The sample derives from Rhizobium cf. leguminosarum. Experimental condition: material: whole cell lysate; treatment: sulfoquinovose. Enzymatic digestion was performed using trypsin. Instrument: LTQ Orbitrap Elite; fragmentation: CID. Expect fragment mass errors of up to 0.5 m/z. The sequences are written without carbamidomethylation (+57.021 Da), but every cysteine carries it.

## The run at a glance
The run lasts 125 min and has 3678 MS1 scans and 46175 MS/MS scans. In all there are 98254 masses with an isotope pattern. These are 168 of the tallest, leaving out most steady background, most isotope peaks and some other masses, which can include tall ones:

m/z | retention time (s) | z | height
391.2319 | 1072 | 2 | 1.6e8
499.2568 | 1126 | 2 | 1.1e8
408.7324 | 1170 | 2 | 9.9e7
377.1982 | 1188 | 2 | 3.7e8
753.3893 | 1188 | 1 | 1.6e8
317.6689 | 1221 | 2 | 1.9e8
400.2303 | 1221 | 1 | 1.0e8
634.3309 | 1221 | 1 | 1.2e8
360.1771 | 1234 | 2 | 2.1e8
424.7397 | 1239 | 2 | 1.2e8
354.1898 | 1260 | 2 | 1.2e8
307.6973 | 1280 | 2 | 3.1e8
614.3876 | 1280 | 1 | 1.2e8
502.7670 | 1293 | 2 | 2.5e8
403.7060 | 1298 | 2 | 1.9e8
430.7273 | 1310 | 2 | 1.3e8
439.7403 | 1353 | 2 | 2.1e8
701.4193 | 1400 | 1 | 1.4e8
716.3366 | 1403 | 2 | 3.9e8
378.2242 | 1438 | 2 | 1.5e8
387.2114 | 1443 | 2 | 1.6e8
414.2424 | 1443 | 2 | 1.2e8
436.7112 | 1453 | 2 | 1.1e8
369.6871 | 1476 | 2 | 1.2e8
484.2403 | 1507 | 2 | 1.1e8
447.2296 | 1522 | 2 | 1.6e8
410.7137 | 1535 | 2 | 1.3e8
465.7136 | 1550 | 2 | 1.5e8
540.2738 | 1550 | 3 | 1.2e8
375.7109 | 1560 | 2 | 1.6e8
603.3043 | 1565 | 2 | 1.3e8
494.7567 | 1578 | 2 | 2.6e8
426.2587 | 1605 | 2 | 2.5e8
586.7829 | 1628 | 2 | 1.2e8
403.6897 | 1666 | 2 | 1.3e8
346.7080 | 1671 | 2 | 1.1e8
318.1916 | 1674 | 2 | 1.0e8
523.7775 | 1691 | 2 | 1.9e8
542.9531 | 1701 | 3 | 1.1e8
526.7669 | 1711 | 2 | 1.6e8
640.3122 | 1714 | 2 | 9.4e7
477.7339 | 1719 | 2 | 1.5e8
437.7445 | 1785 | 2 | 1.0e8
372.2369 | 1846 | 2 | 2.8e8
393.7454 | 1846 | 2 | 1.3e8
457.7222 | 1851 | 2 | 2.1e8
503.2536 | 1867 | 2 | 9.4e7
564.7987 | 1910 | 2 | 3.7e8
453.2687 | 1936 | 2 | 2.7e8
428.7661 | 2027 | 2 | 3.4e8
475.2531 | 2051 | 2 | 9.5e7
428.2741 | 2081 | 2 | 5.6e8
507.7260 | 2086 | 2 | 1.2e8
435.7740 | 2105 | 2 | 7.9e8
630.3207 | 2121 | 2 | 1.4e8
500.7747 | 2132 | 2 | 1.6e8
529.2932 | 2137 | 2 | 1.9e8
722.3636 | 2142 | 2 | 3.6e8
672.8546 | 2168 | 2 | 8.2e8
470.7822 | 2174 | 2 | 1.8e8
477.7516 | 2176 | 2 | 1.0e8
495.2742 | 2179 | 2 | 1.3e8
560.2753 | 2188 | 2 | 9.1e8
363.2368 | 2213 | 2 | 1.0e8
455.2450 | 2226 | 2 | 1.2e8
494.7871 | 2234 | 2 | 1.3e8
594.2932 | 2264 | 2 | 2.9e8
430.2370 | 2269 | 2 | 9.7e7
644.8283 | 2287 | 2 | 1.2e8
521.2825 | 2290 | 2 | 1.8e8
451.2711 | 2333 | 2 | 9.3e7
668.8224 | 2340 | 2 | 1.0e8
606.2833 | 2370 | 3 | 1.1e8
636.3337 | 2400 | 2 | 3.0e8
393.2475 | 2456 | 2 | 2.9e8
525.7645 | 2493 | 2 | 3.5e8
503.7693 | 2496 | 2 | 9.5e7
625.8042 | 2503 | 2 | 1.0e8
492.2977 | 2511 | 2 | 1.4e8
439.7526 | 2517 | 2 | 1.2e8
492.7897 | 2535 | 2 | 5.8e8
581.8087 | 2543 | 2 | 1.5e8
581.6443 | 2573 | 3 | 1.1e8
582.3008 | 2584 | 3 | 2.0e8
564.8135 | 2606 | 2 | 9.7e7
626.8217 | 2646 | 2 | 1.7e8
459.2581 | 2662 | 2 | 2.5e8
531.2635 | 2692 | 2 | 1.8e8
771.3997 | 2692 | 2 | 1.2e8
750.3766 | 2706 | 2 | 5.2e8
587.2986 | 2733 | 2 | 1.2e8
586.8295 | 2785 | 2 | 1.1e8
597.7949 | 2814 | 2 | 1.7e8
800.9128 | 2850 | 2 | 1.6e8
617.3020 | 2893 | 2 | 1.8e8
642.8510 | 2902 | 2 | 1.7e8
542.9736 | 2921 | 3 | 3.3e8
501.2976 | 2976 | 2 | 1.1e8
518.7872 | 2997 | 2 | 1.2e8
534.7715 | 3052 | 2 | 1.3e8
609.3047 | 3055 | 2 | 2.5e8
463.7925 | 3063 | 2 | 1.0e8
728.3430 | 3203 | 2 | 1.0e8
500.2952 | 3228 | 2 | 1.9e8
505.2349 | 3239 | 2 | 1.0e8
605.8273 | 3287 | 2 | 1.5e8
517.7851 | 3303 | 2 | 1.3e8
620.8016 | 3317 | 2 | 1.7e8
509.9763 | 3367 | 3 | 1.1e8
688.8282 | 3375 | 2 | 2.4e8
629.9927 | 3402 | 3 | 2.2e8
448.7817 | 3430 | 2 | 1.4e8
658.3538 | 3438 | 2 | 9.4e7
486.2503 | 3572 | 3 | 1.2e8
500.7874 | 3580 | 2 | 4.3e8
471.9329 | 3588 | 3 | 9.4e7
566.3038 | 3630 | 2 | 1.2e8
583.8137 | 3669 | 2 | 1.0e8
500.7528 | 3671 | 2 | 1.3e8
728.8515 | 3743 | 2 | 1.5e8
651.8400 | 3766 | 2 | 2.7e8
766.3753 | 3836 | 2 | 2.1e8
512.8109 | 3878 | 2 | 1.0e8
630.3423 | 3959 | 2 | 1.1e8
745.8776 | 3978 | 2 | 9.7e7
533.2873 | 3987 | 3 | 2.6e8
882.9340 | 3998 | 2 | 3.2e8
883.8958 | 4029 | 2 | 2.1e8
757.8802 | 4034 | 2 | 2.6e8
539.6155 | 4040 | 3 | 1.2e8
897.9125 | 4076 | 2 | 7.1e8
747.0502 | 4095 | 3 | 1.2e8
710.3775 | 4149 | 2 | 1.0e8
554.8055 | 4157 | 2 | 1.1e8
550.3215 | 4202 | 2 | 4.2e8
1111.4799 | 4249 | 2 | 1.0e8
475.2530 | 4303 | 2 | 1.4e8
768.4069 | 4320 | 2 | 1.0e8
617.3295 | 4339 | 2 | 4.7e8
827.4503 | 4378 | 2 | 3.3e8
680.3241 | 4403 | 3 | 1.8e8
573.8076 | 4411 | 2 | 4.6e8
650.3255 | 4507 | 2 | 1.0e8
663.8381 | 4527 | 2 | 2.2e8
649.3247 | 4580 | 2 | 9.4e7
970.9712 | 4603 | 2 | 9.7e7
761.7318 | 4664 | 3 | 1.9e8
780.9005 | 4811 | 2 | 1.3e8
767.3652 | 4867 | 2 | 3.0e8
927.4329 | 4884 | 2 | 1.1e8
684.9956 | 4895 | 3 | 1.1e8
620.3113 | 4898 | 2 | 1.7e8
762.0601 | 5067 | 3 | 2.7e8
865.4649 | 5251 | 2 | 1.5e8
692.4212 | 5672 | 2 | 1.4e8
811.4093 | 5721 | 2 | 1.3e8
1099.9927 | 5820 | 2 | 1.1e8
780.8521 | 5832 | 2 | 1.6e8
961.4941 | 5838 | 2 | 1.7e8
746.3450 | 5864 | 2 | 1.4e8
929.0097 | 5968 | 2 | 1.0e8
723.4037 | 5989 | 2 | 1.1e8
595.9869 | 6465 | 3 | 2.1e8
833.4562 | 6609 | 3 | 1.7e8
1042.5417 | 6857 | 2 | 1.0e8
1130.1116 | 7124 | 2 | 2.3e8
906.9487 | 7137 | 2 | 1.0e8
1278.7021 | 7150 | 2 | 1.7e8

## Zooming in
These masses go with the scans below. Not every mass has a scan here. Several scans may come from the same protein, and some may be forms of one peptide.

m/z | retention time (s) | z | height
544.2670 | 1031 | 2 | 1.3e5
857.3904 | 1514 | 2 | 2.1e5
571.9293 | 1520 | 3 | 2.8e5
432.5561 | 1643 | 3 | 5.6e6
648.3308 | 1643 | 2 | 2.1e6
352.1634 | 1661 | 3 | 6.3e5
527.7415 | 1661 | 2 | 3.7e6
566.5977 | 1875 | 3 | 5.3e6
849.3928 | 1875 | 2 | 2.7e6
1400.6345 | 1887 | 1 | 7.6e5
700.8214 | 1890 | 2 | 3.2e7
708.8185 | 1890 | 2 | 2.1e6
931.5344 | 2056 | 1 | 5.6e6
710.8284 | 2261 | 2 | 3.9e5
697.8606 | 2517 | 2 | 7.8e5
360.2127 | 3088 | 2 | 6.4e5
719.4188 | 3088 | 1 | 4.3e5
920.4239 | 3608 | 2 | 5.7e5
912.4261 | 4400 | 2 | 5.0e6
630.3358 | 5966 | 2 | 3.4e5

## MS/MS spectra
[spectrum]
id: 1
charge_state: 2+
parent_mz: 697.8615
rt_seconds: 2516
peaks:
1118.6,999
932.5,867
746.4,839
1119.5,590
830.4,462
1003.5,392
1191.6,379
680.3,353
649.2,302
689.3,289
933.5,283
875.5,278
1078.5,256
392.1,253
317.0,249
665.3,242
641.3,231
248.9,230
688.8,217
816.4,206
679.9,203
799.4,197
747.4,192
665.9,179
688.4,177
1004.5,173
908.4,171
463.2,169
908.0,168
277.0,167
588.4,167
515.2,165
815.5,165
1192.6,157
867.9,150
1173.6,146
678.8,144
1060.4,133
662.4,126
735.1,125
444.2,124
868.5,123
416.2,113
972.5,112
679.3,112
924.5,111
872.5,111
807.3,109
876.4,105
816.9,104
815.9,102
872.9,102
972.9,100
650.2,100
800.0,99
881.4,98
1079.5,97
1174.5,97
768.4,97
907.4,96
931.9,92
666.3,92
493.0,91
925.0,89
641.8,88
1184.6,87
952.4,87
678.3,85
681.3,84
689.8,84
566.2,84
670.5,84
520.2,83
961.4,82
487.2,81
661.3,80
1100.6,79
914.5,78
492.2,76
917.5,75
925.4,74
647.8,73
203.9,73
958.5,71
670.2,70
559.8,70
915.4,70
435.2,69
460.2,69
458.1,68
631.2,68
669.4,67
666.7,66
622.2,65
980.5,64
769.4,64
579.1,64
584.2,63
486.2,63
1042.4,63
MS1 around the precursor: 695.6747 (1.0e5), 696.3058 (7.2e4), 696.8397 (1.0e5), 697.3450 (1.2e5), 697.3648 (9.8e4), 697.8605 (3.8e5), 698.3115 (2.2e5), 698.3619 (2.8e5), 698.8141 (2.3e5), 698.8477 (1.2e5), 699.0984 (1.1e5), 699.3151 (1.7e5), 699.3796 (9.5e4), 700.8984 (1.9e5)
Ranking: {"IYDAGEGTTAVIGK": "99%"}
What each peak is: 277.0: b2 | 317.0: y3 | 392.1: b3 | 416.2: y4 | 435.2: a4 | 463.2: b4 | 487.2: y5 | 492.2: a5 | 520.2: b5 | 559.8: y12++ | 588.4: y6 | 631.2: b6-H2O | 641.3: y13++ | 649.2: b6 | 650.2: b6 13C | 688.8: parent-H2O++ | 746.4: y8 | 747.4: y8 13C | 807.3: b8 | 875.5: y9 | 876.4: y9 13C | 908.4: b9 | 914.5: y10-H2O | 932.5: y10 | 933.5: y10 13C | 961.4: b10-H2O | 1003.5: y11 | 1004.5: y11 13C | 1060.4: b11-H2O | 1078.5: b11 | 1079.5: b11 13C | 1100.6: y12-H2O | 1118.6: y12 | 1119.5: y12 13C | 1173.6: b12-H2O | 1174.5: b12-H2O 13C | 1191.6: b12 | 1192.6: b12 13C

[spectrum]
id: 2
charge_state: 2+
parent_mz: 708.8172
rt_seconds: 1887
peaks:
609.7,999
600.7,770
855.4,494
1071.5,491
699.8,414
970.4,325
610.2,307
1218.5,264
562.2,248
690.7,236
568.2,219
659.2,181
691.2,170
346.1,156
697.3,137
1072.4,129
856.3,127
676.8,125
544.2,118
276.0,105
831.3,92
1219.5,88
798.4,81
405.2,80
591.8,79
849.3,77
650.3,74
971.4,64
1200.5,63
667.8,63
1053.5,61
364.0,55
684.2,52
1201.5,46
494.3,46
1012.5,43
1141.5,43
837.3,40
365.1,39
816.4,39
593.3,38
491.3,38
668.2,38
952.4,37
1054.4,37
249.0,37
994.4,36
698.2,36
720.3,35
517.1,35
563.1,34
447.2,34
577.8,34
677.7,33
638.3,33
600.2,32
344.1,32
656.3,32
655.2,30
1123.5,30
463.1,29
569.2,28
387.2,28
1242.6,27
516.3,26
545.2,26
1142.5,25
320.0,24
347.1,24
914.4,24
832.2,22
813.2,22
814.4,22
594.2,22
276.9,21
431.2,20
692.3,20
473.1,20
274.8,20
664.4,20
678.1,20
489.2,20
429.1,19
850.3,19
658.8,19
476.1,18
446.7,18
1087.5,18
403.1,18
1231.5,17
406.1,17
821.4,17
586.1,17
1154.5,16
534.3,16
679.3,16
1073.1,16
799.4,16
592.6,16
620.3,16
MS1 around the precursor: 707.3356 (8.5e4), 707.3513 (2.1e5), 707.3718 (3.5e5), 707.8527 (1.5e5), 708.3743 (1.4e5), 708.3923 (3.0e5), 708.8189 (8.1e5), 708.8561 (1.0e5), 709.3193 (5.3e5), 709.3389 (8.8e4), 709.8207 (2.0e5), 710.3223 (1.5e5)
Ranking: {"VVM(+15.99)TDGTEYETR": "99%"}
What each peak is: 276.0: y2 | 346.1: b3 | 387.2: y3-H2O | 405.2: y3 | 406.1: y3 13C | 447.2: b4 | 544.2: b5-H2O | 562.2: b5 | 563.1: b5 13C | 568.2: y4 | 569.2: y4 13C | 600.7: y10-H2O++ | 609.7: y10++ | 659.2: y11++ | 697.3: y5 | 698.2: y5 13C | 699.8: parent-H2O++ | 720.3: b7 | 798.4: y6 | 799.4: y6 13C | 831.3: b8-H2O | 832.2: b8-H2O 13C | 837.3: y7-H2O | 849.3: b8 | 850.3: b8 13C | 855.4: y7 | 856.3: y7 13C | 952.4: y8-H2O | 970.4: y8 | 971.4: y8 13C | 994.4: b9-H2O | 1012.5: b9 | 1053.5: y9-H2O | 1071.5: y9 | 1072.4: y9 13C | 1123.5: b10-H2O | 1141.5: b10 | 1142.5: b10 13C | 1200.5: y10-H2O | 1218.5: y10 | 1219.5: y10 13C | 1242.6: b11

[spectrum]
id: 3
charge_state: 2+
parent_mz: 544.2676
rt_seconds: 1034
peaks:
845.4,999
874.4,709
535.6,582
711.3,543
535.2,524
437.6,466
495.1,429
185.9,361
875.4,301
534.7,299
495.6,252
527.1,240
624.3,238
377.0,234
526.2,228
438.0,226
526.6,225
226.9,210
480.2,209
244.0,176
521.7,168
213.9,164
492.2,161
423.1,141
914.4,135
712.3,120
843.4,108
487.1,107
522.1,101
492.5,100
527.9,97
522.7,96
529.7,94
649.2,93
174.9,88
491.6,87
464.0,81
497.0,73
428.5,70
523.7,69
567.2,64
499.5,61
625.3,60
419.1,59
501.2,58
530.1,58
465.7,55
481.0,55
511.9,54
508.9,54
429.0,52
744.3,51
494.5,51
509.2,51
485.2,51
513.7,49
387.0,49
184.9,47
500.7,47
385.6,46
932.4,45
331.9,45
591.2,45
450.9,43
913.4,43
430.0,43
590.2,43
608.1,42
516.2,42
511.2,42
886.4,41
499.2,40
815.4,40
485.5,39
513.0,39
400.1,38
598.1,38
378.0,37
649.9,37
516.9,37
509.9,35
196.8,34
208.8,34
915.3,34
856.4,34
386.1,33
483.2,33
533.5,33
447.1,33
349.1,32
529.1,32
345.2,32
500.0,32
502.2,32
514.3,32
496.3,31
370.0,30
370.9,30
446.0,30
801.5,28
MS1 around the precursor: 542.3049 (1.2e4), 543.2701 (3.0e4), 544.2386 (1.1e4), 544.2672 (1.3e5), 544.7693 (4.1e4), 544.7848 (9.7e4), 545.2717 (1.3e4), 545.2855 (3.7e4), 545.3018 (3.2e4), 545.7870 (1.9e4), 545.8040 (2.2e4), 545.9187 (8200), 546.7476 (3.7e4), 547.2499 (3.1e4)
Ranking: {"NVYSGSPAHR": "90%"}
What each peak is: 174.9: y1 | 185.9: a2 | 213.9: b2 | 349.1: a3 | 377.0: b3 | 378.0: b3 13C | 437.6: y8++ | 447.1: b4-NH3 | 464.0: b4 | 480.2: y4 | 481.0: y4 13C | 487.1: y9++ | 535.6: parent-H2O++ | 567.2: y5 | 590.2: b6-H2O | 591.2: b6-NH3 | 608.1: b6 | 624.3: y6 | 625.3: y6 13C | 711.3: y7 | 712.3: y7 13C | 856.4: y8-H2O | 874.4: y8 | 875.4: y8 13C | 913.4: b9

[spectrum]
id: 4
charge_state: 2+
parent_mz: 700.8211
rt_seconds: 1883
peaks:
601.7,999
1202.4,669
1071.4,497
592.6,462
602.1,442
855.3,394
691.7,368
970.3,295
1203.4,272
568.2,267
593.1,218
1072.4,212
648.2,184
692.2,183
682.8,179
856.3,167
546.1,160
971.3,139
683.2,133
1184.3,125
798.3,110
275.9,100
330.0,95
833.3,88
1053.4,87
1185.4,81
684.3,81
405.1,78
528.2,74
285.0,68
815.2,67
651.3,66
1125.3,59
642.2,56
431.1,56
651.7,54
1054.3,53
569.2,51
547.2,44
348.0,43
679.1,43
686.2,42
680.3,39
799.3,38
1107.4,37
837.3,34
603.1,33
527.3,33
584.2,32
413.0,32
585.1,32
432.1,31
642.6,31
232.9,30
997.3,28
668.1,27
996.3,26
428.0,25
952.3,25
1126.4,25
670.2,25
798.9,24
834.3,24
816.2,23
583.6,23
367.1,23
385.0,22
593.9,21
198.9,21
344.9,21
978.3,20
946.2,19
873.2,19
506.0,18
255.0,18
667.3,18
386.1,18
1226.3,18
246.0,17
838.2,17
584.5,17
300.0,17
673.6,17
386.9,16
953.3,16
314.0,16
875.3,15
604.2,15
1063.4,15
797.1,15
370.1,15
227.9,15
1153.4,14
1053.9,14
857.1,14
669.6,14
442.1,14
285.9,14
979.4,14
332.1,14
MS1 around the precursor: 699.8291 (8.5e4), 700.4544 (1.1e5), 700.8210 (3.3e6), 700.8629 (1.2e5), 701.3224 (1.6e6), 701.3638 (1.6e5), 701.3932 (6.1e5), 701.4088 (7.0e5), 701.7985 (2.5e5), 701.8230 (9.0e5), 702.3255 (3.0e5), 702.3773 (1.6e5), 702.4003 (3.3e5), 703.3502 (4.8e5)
Relative to scan 2, the neutral mass is about 15.99 Da lighter. The peaks in common include scan 2's y2, y3, y4, y6, y7, y8 and y9. Shifted by that mass: that scan's b3 to 330.0, b4 to 431.1, b5 to 546.1, b8 to 833.3, b9 to 996.3.
Ranking: {"VVMTDGTEYETR": "99%"}
What each peak is: 198.9: b2 | 275.9: y2 | 330.0: b3 | 405.1: y3 | 431.1: b4 | 528.2: b5-H2O | 546.1: b5 | 547.2: b5 13C | 568.2: y4 | 569.2: y4 13C | 592.6: y10-H2O++ | 601.7: y10++ | 651.3: y11++ | 686.2: b7-H2O | 691.7: parent-H2O++ | 798.3: y6 | 815.2: b8-H2O | 816.2: b8-H2O 13C | 833.3: b8 | 834.3: b8 13C | 837.3: y7-H2O | 855.3: y7 | 856.3: y7 13C | 952.3: y8-H2O | 970.3: y8 | 971.3: y8 13C | 996.3: b9 | 1053.4: y9-H2O | 1071.4: y9 | 1072.4: y9 13C | 1107.4: b10-H2O | 1125.3: b10 | 1126.4: b10 13C | 1184.3: y10-H2O | 1202.4: y10 | 1203.4: y10 13C

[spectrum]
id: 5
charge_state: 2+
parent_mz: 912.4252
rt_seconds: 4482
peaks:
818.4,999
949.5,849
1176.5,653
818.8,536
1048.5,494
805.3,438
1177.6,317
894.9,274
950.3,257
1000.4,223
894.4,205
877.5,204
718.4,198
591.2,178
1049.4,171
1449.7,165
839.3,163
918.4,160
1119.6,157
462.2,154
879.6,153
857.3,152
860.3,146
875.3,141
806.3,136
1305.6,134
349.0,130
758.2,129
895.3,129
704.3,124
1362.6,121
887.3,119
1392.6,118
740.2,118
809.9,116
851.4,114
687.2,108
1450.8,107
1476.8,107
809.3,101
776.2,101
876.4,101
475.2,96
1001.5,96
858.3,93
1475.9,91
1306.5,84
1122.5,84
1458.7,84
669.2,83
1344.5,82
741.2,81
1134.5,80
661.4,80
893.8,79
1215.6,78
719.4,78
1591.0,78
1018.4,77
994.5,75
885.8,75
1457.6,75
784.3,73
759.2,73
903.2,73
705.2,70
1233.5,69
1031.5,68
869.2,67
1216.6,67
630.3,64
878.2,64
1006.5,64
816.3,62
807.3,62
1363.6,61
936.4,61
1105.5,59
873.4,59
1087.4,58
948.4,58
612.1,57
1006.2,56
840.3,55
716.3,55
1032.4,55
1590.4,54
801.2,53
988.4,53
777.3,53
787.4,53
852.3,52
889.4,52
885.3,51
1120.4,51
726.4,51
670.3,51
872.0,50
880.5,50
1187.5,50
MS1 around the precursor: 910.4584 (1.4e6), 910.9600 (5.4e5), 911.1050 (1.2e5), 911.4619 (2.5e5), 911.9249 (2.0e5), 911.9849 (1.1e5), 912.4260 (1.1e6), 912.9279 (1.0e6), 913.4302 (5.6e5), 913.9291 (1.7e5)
Ranking: {"STWGSEGAVMNLEIDSK": "99%"}
What each peak is: 349.0: y3 | 462.2: y4 | 475.2: y8++ | 591.2: y5 | 630.3: b6-H2O | 687.2: b7-H2O | 704.3: y6 | 758.2: b8-H2O | 759.2: b8-H2O 13C | 776.2: b8 | 777.3: b8 13C | 818.4: y7 | 818.8: y15++ | 857.3: b9-H2O | 858.3: b9-H2O 13C | 875.3: b9 | 876.4: b9 13C | 949.5: y8 | 950.3: y8 13C | 988.4: b10-H2O | 1006.5: b10 | 1031.5: y9-NH3 | 1032.4: y9-NH3 13C | 1048.5: y9 | 1049.4: y9 13C | 1119.6: y10 | 1176.5: y11 | 1177.6: y11 13C | 1215.6: b12-H2O | 1233.5: b12 | 1305.6: y12 | 1306.5: y12 13C | 1344.5: b13-H2O | 1362.6: b13 | 1363.6: b13 13C | 1392.6: y13 | 1449.7: y14 | 1450.8: y14 13C | 1457.6: b14-H2O | 1458.7: b14-NH3 | 1475.9: b14

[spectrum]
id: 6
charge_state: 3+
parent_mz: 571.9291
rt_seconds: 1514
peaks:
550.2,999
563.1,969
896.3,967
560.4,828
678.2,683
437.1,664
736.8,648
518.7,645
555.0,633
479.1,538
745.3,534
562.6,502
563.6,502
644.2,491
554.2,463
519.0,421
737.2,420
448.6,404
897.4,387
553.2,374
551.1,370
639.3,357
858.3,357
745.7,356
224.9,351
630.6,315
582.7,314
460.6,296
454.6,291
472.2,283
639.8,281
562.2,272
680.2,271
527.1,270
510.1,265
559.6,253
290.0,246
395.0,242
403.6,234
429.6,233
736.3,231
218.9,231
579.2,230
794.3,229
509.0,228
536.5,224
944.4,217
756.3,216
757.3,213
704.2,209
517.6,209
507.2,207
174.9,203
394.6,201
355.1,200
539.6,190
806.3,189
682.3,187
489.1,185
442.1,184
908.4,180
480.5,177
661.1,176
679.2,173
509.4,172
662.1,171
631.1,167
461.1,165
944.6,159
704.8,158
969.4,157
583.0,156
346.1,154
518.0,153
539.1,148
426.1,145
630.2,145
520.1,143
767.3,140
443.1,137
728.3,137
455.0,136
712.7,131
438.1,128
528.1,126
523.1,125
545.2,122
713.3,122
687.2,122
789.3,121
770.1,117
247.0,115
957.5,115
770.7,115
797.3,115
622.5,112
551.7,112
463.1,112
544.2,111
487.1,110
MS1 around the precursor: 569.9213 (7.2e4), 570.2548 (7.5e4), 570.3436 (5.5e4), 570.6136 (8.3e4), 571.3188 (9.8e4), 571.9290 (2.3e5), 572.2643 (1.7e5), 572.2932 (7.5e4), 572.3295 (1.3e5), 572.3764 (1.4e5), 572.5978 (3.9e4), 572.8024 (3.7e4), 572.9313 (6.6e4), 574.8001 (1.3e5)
Ranking: {"SHPAWTGGNQQLM(+15.99)DR": "99%"}
What each peak is: 224.9: b2 | 290.0: y2 or b5++ | 437.1: y3 | 438.1: y3 13C | 454.6: b9++ | 460.6: y7++ | 489.1: y8++ | 517.6: y9++ | 518.7: b10++ | 550.2: y4 | 551.1: y4 13C | 579.2: b5 | 582.7: b11++ | 639.3: b12++ | 661.1: y11++ or y5-NH3 | 678.2: y5 | 679.2: y5 13C | 680.2: b6 | 712.7: b13++ | 737.2: b7 | 745.3: y13++ | 770.1: b14++ | 789.3: y6-NH3 | 794.3: b8 | 806.3: y6 | 908.4: b9

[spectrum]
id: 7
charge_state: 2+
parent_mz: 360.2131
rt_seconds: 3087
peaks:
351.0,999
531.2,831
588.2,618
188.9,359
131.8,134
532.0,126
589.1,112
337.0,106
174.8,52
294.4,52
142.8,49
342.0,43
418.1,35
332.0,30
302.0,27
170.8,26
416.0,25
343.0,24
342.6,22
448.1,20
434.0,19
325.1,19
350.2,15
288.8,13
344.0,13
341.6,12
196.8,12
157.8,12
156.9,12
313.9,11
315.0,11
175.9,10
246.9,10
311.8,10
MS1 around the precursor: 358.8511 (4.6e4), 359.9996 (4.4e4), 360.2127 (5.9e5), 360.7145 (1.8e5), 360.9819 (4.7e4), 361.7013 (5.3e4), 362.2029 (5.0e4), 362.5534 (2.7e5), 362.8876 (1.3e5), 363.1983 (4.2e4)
Ranking: {"RFGGLGL": "85%"}
What each peak is: 131.8: y1 | 188.9: y2 | 302.0: y3 | 351.0: parent-H2O++ | 416.0: y5 | 418.1: b4 | 531.2: b5 | 532.0: b5 13C | 588.2: b6 | 589.1: b6 13C

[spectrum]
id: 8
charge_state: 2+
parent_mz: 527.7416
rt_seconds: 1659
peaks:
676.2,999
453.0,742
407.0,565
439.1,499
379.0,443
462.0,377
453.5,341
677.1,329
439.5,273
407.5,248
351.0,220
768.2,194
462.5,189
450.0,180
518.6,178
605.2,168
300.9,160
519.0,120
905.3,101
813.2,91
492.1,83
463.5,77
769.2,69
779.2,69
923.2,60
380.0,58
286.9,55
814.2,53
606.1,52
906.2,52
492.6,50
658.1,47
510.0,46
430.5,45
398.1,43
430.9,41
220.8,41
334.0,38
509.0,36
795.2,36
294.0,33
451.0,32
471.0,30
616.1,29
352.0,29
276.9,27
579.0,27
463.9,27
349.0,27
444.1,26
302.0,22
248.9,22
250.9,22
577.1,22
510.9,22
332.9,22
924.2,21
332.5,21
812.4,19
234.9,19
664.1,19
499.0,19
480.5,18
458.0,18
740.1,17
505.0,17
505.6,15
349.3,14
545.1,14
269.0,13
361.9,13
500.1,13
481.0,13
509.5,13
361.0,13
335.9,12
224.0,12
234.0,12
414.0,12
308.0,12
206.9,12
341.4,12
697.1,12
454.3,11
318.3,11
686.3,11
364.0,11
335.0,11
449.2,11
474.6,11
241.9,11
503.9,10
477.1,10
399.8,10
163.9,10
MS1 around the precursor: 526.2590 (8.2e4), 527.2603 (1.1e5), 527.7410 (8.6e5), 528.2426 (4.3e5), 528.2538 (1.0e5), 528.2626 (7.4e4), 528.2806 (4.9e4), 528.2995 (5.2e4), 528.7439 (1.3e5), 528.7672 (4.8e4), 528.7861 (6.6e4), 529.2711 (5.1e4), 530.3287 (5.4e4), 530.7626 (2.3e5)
Ranking: {"AGIHPEYHM": "99%"}
What each peak is: 286.9: y2 | 351.0: a4 | 379.0: b4 | 380.0: b4 13C | 407.0: y6++ | 450.0: y3 | 451.0: y3 13C | 453.0: b8++ | 492.1: y8++ | 518.6: parent-H2O++ | 579.0: y4 | 605.2: b6 | 606.1: b6 13C | 658.1: y5-H2O | 676.2: y5 | 677.1: y5 13C | 768.2: b7 | 769.2: b7 13C | 795.2: y6-H2O | 813.2: y6 | 814.2: y6 13C | 905.3: b8 | 906.2: b8 13C

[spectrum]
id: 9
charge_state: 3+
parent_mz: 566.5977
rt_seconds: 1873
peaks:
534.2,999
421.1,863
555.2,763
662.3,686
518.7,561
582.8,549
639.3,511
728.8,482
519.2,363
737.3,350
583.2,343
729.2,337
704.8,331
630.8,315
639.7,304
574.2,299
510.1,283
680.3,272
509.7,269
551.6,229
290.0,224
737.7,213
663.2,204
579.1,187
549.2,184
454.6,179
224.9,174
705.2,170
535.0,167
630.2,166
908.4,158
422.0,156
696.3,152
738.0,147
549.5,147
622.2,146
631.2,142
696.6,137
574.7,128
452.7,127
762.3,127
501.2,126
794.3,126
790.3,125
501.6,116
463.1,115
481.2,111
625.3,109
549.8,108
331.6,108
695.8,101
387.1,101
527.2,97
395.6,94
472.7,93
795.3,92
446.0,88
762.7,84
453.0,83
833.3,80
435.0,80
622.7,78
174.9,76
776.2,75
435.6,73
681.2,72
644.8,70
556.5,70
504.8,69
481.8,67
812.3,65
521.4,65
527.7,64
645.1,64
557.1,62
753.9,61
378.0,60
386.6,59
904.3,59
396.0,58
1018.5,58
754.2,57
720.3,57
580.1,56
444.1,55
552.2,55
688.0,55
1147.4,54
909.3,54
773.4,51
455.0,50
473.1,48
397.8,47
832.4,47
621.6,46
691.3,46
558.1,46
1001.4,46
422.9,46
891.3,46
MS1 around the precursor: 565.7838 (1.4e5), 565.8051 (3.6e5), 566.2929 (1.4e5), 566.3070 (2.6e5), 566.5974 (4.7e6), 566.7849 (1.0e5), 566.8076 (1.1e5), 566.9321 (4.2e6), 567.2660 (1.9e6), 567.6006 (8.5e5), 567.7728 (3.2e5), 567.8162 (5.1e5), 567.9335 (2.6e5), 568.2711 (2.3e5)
Compared with scan 6, this peptide measures about 15.99 Da lighter. Recurring here: that scan's b5, b6, b8, b9, b9++, b10++, b11++ and b12++. Moved by the same mass, divided by the ion's charge: that scan's b13++ to 704.8, b14++ to 762.3, y3 to 421.1, y4 to 534.2, y5 to 662.3.
Ranking: {"SHPAWTGGNQQLMDR": "99%"}
What each peak is: 224.9: b2 | 290.0: y2 or b5++ | 397.8: b8++ | 421.1: y3 | 422.0: y3 13C | 452.7: y7++ | 454.6: b9++ | 481.2: y8++ | 509.7: y9++ or b10-H2O++ | 518.7: b10++ | 534.2: y4 | 535.0: y4 13C | 579.1: b5 | 580.1: b5 13C | 582.8: b11++ | 639.3: b12++ | 662.3: y5 | 663.2: y5 13C | 680.3: b6 | 681.2: b6 13C | 695.8: b13-H2O++ | 704.8: b13++ | 737.7: y13++ | 762.3: b14++ | 773.4: y6-NH3 | 790.3: y6 | 794.3: b8 | 904.3: y7 | 908.4: b9 | 909.3: b9 13C | 1018.5: y9

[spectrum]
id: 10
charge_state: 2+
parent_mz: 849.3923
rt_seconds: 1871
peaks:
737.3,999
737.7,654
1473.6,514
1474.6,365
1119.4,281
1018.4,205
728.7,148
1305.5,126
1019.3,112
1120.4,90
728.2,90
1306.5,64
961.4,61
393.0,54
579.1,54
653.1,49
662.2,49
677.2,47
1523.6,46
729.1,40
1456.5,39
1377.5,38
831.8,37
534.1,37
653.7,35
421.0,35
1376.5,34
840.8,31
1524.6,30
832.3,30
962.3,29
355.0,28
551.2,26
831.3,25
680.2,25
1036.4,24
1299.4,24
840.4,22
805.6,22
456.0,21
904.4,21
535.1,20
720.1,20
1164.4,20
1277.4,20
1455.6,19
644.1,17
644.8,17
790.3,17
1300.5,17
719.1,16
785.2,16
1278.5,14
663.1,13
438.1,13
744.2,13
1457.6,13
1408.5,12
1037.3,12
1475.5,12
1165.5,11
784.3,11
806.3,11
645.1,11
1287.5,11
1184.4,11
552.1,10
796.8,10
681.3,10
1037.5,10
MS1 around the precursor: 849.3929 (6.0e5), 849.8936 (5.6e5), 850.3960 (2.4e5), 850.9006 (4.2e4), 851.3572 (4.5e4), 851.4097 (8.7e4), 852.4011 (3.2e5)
Same neutral mass as scan 9, at another charge and at about the same time. Recurring here: scan 9's b5, b6, y3, y4, y6, y7, y9 and y13++.
Ranking: {"SHPAWTGGNQQLMDR": "99%"}
What each peak is: 393.0: b4 | 421.0: y3 | 534.1: y4 | 551.2: a5 | 579.1: b5 | 653.1: y11++ | 680.2: b6 | 681.3: b6 13C | 728.2: y13-H2O++ | 737.3: b7 | 737.7: y13++ | 790.3: y6 | 840.4: parent-H2O++ | 904.4: y7 | 961.4: y8 | 962.3: y8 13C | 1018.4: y9 | 1036.4: b10 | 1037.3: b10 13C | 1119.4: y10 | 1120.4: y10 13C | 1164.4: b11 | 1165.5: b11 13C | 1305.5: y11 | 1306.5: y11 13C | 1376.5: y12 | 1408.5: b13 | 1456.5: y13-NH3 | 1457.6: y13-NH3 13C | 1473.6: y13 | 1474.6: y13 13C | 1523.6: b14 | 1524.6: b14 13C

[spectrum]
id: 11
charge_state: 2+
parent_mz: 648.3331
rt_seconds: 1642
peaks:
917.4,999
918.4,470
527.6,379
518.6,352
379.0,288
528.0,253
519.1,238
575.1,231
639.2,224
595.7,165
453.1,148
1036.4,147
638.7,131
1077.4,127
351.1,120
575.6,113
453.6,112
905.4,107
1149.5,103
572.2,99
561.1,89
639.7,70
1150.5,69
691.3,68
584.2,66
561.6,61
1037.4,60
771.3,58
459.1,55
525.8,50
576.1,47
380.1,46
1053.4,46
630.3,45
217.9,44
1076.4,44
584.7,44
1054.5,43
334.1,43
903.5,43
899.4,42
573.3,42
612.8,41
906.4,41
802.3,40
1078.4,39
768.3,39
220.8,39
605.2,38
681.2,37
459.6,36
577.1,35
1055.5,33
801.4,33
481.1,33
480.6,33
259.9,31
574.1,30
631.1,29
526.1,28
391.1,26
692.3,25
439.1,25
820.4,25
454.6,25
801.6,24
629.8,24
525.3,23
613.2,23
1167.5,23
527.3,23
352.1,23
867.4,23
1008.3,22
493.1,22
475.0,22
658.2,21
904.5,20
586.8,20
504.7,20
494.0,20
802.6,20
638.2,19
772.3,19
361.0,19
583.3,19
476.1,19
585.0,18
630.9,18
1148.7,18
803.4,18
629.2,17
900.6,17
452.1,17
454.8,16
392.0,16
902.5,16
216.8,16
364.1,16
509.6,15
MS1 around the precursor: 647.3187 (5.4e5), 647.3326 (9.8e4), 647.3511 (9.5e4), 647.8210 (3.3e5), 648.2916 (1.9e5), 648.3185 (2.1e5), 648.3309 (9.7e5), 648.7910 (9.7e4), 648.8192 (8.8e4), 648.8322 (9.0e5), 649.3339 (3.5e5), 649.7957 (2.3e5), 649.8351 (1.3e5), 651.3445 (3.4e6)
Compared with scan 8, this peptide measures about 241.18 Da heavier. The peaks in common include that scan's b4, b6, b7, b8 and b8++. Moved by the same mass, divided by the ion's charge: that scan's y3 to 691.3 (y5 here), y4 to 820.4 (y6 here), y5 to 917.4 (y7 here), y6++ to 527.6 (y8++ here), y8++ to 612.8 (y10++ here).
Ranking: {"AGIHPEYHMIK": "99%"}
What each peak is: 351.1: a4 | 379.0: b4 | 380.1: b4 13C | 391.1: y3 | 453.1: b8++ | 518.6: b9++ | 527.6: y8++ | 575.1: b10++ or y9-H2O++ | 584.2: y9++ | 605.2: b6 | 612.8: y10++ | 639.2: parent-H2O++ | 691.3: y5 | 692.3: y5 13C | 768.3: b7 | 802.3: y6-H2O | 820.4: y6 | 899.4: y7-H2O | 900.6: y7-H2O 13C | 905.4: b8 | 906.4: b8 13C | 917.4: y7 | 918.4: y7 13C | 1036.4: b9 or y8-H2O | 1149.5: b10 | 1167.5: y9

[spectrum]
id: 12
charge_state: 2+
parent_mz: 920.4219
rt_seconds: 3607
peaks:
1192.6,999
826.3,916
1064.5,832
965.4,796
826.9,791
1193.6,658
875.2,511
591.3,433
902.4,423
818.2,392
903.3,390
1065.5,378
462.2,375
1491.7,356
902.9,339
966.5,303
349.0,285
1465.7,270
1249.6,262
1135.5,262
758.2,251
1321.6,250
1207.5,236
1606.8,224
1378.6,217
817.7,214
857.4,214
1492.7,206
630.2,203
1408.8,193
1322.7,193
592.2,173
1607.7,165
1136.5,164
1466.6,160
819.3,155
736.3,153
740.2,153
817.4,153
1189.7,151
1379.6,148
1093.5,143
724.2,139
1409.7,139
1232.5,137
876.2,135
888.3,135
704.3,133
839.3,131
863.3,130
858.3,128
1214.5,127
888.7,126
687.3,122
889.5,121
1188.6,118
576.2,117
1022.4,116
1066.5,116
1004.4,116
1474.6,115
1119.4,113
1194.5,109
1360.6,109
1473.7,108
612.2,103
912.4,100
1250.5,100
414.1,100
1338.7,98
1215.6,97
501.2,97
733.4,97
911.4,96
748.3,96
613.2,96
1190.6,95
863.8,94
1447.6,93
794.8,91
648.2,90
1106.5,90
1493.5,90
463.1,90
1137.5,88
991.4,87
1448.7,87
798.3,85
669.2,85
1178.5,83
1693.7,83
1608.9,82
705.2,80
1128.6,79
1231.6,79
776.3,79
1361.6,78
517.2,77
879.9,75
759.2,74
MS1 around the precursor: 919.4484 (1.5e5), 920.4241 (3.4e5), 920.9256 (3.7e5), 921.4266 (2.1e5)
Compared with scan 5, this peptide measures about 15.99 Da heavier. Recurring here: that scan's b8, y3, y4, y5, y6 and y7. Shifted by that mass: scan 5's b10 to 1022.4, b12 to 1249.6, b13 to 1378.6, b14 to 1491.7, y8 to 965.4.
Ranking: {"STWGSEGAVM(+15.99)NLEIDSK": "99%"}
What each peak is: 349.0: y3 | 414.1: b4-H2O | 462.2: y4 | 463.1: y4 13C | 501.2: b5-H2O | 591.3: y5 | 592.2: y5 13C | 630.2: b6-H2O | 648.2: b6 | 687.3: y6-NH3 or b7-H2O | 704.3: y6 | 733.4: y14++ | 748.3: a8 | 776.3: b8 | 818.2: y7 | 819.3: y7 13C | 826.3: y15++ | 857.4: b9-H2O | 858.3: b9-H2O 13C | 911.4: parent-H2O++ | 965.4: y8 | 966.5: y8 13C | 1004.4: b10-H2O | 1022.4: b10 | 1064.5: y9 | 1065.5: y9 13C | 1119.4: b11-NH3 | 1135.5: y10 | 1192.6: y11 | 1193.6: y11 13C | 1231.6: b12-H2O | 1232.5: b12-NH3 | 1249.6: b12 | 1250.5: b12 13C | 1321.6: y12 | 1322.7: y12 13C | 1360.6: b13-H2O | 1378.6: b13 | 1379.6: b13 13C | 1408.8: y13 | 1409.7: y13 13C | 1465.7: y14 | 1466.6: y14 13C | 1473.7: b14-H2O | 1474.6: b14-NH3 | 1491.7: b14 | 1492.7: b14 13C | 1606.8: b15 | 1607.7: b15 13C | 1693.7: b16

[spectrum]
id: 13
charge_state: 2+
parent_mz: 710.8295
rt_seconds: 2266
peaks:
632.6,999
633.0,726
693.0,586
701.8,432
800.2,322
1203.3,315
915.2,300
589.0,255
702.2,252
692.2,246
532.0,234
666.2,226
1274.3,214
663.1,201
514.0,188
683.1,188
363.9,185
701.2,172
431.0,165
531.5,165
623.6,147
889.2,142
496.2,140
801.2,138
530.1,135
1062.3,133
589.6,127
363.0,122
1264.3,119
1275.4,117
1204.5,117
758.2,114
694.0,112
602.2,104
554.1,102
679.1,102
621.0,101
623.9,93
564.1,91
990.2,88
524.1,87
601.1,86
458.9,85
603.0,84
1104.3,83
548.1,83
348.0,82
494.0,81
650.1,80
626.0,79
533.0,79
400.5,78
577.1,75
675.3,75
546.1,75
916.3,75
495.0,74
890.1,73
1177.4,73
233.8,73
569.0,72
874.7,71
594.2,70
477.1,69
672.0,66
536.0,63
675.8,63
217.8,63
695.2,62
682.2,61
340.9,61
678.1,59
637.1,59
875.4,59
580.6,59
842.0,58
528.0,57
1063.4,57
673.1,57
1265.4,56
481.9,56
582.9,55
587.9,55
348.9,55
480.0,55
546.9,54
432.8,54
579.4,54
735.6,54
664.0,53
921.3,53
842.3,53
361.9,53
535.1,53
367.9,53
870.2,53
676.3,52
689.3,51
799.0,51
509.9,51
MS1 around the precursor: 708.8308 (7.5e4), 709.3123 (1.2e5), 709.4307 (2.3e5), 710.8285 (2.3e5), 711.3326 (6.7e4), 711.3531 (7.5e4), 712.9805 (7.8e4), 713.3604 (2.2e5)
Ranking: {"GVSDFDHMTNVAK": "99%"}
What each peak is: 217.8: y2 | 340.9: b4-H2O | 400.5: y7++ | 431.0: y4 | 514.0: y5-H2O | 531.5: y9++ | 532.0: y5 | 533.0: y5 13C | 589.0: y10++ | 602.2: b11++ | 621.0: b6 | 632.6: y11++ | 663.1: y6 | 664.0: y6 13C | 682.2: y12++ | 701.8: parent-H2O++ | 758.2: b7 | 800.2: y7 | 801.2: y7 13C | 889.2: b8 | 890.1: b8 13C | 915.2: y8 | 916.3: y8 13C | 990.2: b9 | 1062.3: y9 | 1063.4: y9 13C | 1104.3: b10 | 1177.4: y10 | 1203.3: b11 | 1204.5: b11 13C | 1264.3: y11 | 1265.4: y11 13C | 1274.3: b12 | 1275.4: b12 13C

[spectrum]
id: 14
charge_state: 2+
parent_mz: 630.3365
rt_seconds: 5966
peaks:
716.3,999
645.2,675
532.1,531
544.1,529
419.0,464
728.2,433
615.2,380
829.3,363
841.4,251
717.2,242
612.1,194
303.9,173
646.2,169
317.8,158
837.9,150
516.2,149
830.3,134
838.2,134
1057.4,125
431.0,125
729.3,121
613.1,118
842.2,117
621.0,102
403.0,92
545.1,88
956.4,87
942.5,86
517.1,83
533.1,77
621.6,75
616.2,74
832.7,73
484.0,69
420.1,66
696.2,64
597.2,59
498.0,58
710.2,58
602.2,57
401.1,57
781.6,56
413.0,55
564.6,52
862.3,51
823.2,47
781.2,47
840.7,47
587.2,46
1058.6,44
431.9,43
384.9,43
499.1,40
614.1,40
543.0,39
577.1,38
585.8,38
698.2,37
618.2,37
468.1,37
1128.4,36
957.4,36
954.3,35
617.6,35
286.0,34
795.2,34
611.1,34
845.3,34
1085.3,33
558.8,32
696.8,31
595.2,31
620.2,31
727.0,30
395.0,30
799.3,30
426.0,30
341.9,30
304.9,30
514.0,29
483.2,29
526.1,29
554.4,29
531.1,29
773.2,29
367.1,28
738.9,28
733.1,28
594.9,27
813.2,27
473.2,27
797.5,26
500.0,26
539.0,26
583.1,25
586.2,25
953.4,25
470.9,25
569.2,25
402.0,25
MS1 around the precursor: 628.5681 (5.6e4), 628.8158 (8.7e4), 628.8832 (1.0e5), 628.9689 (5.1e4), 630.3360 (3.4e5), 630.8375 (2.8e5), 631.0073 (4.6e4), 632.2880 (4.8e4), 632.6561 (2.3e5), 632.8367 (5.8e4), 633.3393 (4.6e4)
Ranking: {"MADLLALIDER": "99%"}
What each peak is: 286.0: y2-H2O | 303.9: y2 | 317.8: b3 | 403.0: a4 | 413.0: b4-H2O | 419.0: y3 | 420.1: y3 13C | 431.0: b4 | 431.9: b4 13C | 516.2: a5 | 526.1: b5-H2O | 532.1: y4 | 533.1: y4 13C | 544.1: b5 | 545.1: b5 13C | 597.2: b6-H2O | 615.2: b6 | 616.2: b6 13C | 645.2: y5 | 646.2: y5 13C | 698.2: y6-H2O | 710.2: b7-H2O | 716.3: y6 | 717.2: y6 13C | 728.2: b7 | 729.3: b7 13C | 823.2: b8-H2O | 829.3: y7 | 830.3: y7 13C | 841.4: b8 | 842.2: b8 13C | 942.5: y8 | 956.4: b9 | 957.4: b9 13C | 1057.4: y9 | 1058.6: y9 13C | 1128.4: y10

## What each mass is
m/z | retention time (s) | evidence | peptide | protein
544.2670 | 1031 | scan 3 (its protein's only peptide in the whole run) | NVYSGSPAHR | Type IV secretory system conjugative DNA transfer family protein (A0A4Q8X991) (rests on one peptide)
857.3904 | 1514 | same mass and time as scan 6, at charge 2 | SHPAWTGGNQQLM(+15.99)DR | rpmE
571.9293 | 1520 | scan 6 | SHPAWTGGNQQLM(+15.99)DR | rpmE
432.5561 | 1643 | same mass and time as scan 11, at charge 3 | AGIHPEYHMIK | rpmE
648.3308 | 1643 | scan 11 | AGIHPEYHMIK | rpmE
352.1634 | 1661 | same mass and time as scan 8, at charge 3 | AGIHPEYHM | rpmE
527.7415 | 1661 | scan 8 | AGIHPEYHM | rpmE
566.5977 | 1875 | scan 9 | SHPAWTGGNQQLMDR | rpmE
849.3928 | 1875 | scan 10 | SHPAWTGGNQQLMDR | rpmE
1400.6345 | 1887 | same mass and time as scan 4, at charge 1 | VVMTDGTEYETR | rpmE
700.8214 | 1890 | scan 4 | VVMTDGTEYETR | rpmE
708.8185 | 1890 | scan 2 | VVM(+15.99)TDGTEYETR | rpmE
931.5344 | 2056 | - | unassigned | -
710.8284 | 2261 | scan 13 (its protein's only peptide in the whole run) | GVSDFDHMTNVAK | rlmN (rests on one peptide)
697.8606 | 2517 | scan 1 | IYDAGEGTTAVIGK | ATPase (A0A179BFJ4)
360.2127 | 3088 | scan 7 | RFGGLGL | rpmE
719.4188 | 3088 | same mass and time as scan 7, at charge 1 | RFGGLGL | rpmE
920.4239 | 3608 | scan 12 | STWGSEGAVM(+15.99)NLEIDSK | rpmE
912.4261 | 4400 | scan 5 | STWGSEGAVMNLEIDSK | rpmE
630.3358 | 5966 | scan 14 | MADLLALIDER | ATPase (A0A179BFJ4)

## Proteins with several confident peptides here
- Scans 1 and 14: 2 peptides of ATPase (A4U53_29490, A0A179BFJ4, Rhizobium leguminosarum). These scans cover residues 138-151 and 295-305 of its 679 residues.
- Scans 2, 4, 5, 6, 7, 8, 9, 10, 11 and 12: 6 peptides of Large ribosomal subunit protein bL31 (rpmE, A0A154IKQ8, Rhizobium leguminosarum). These scans cover residues 3-57 and 67-73 of its 73 residues.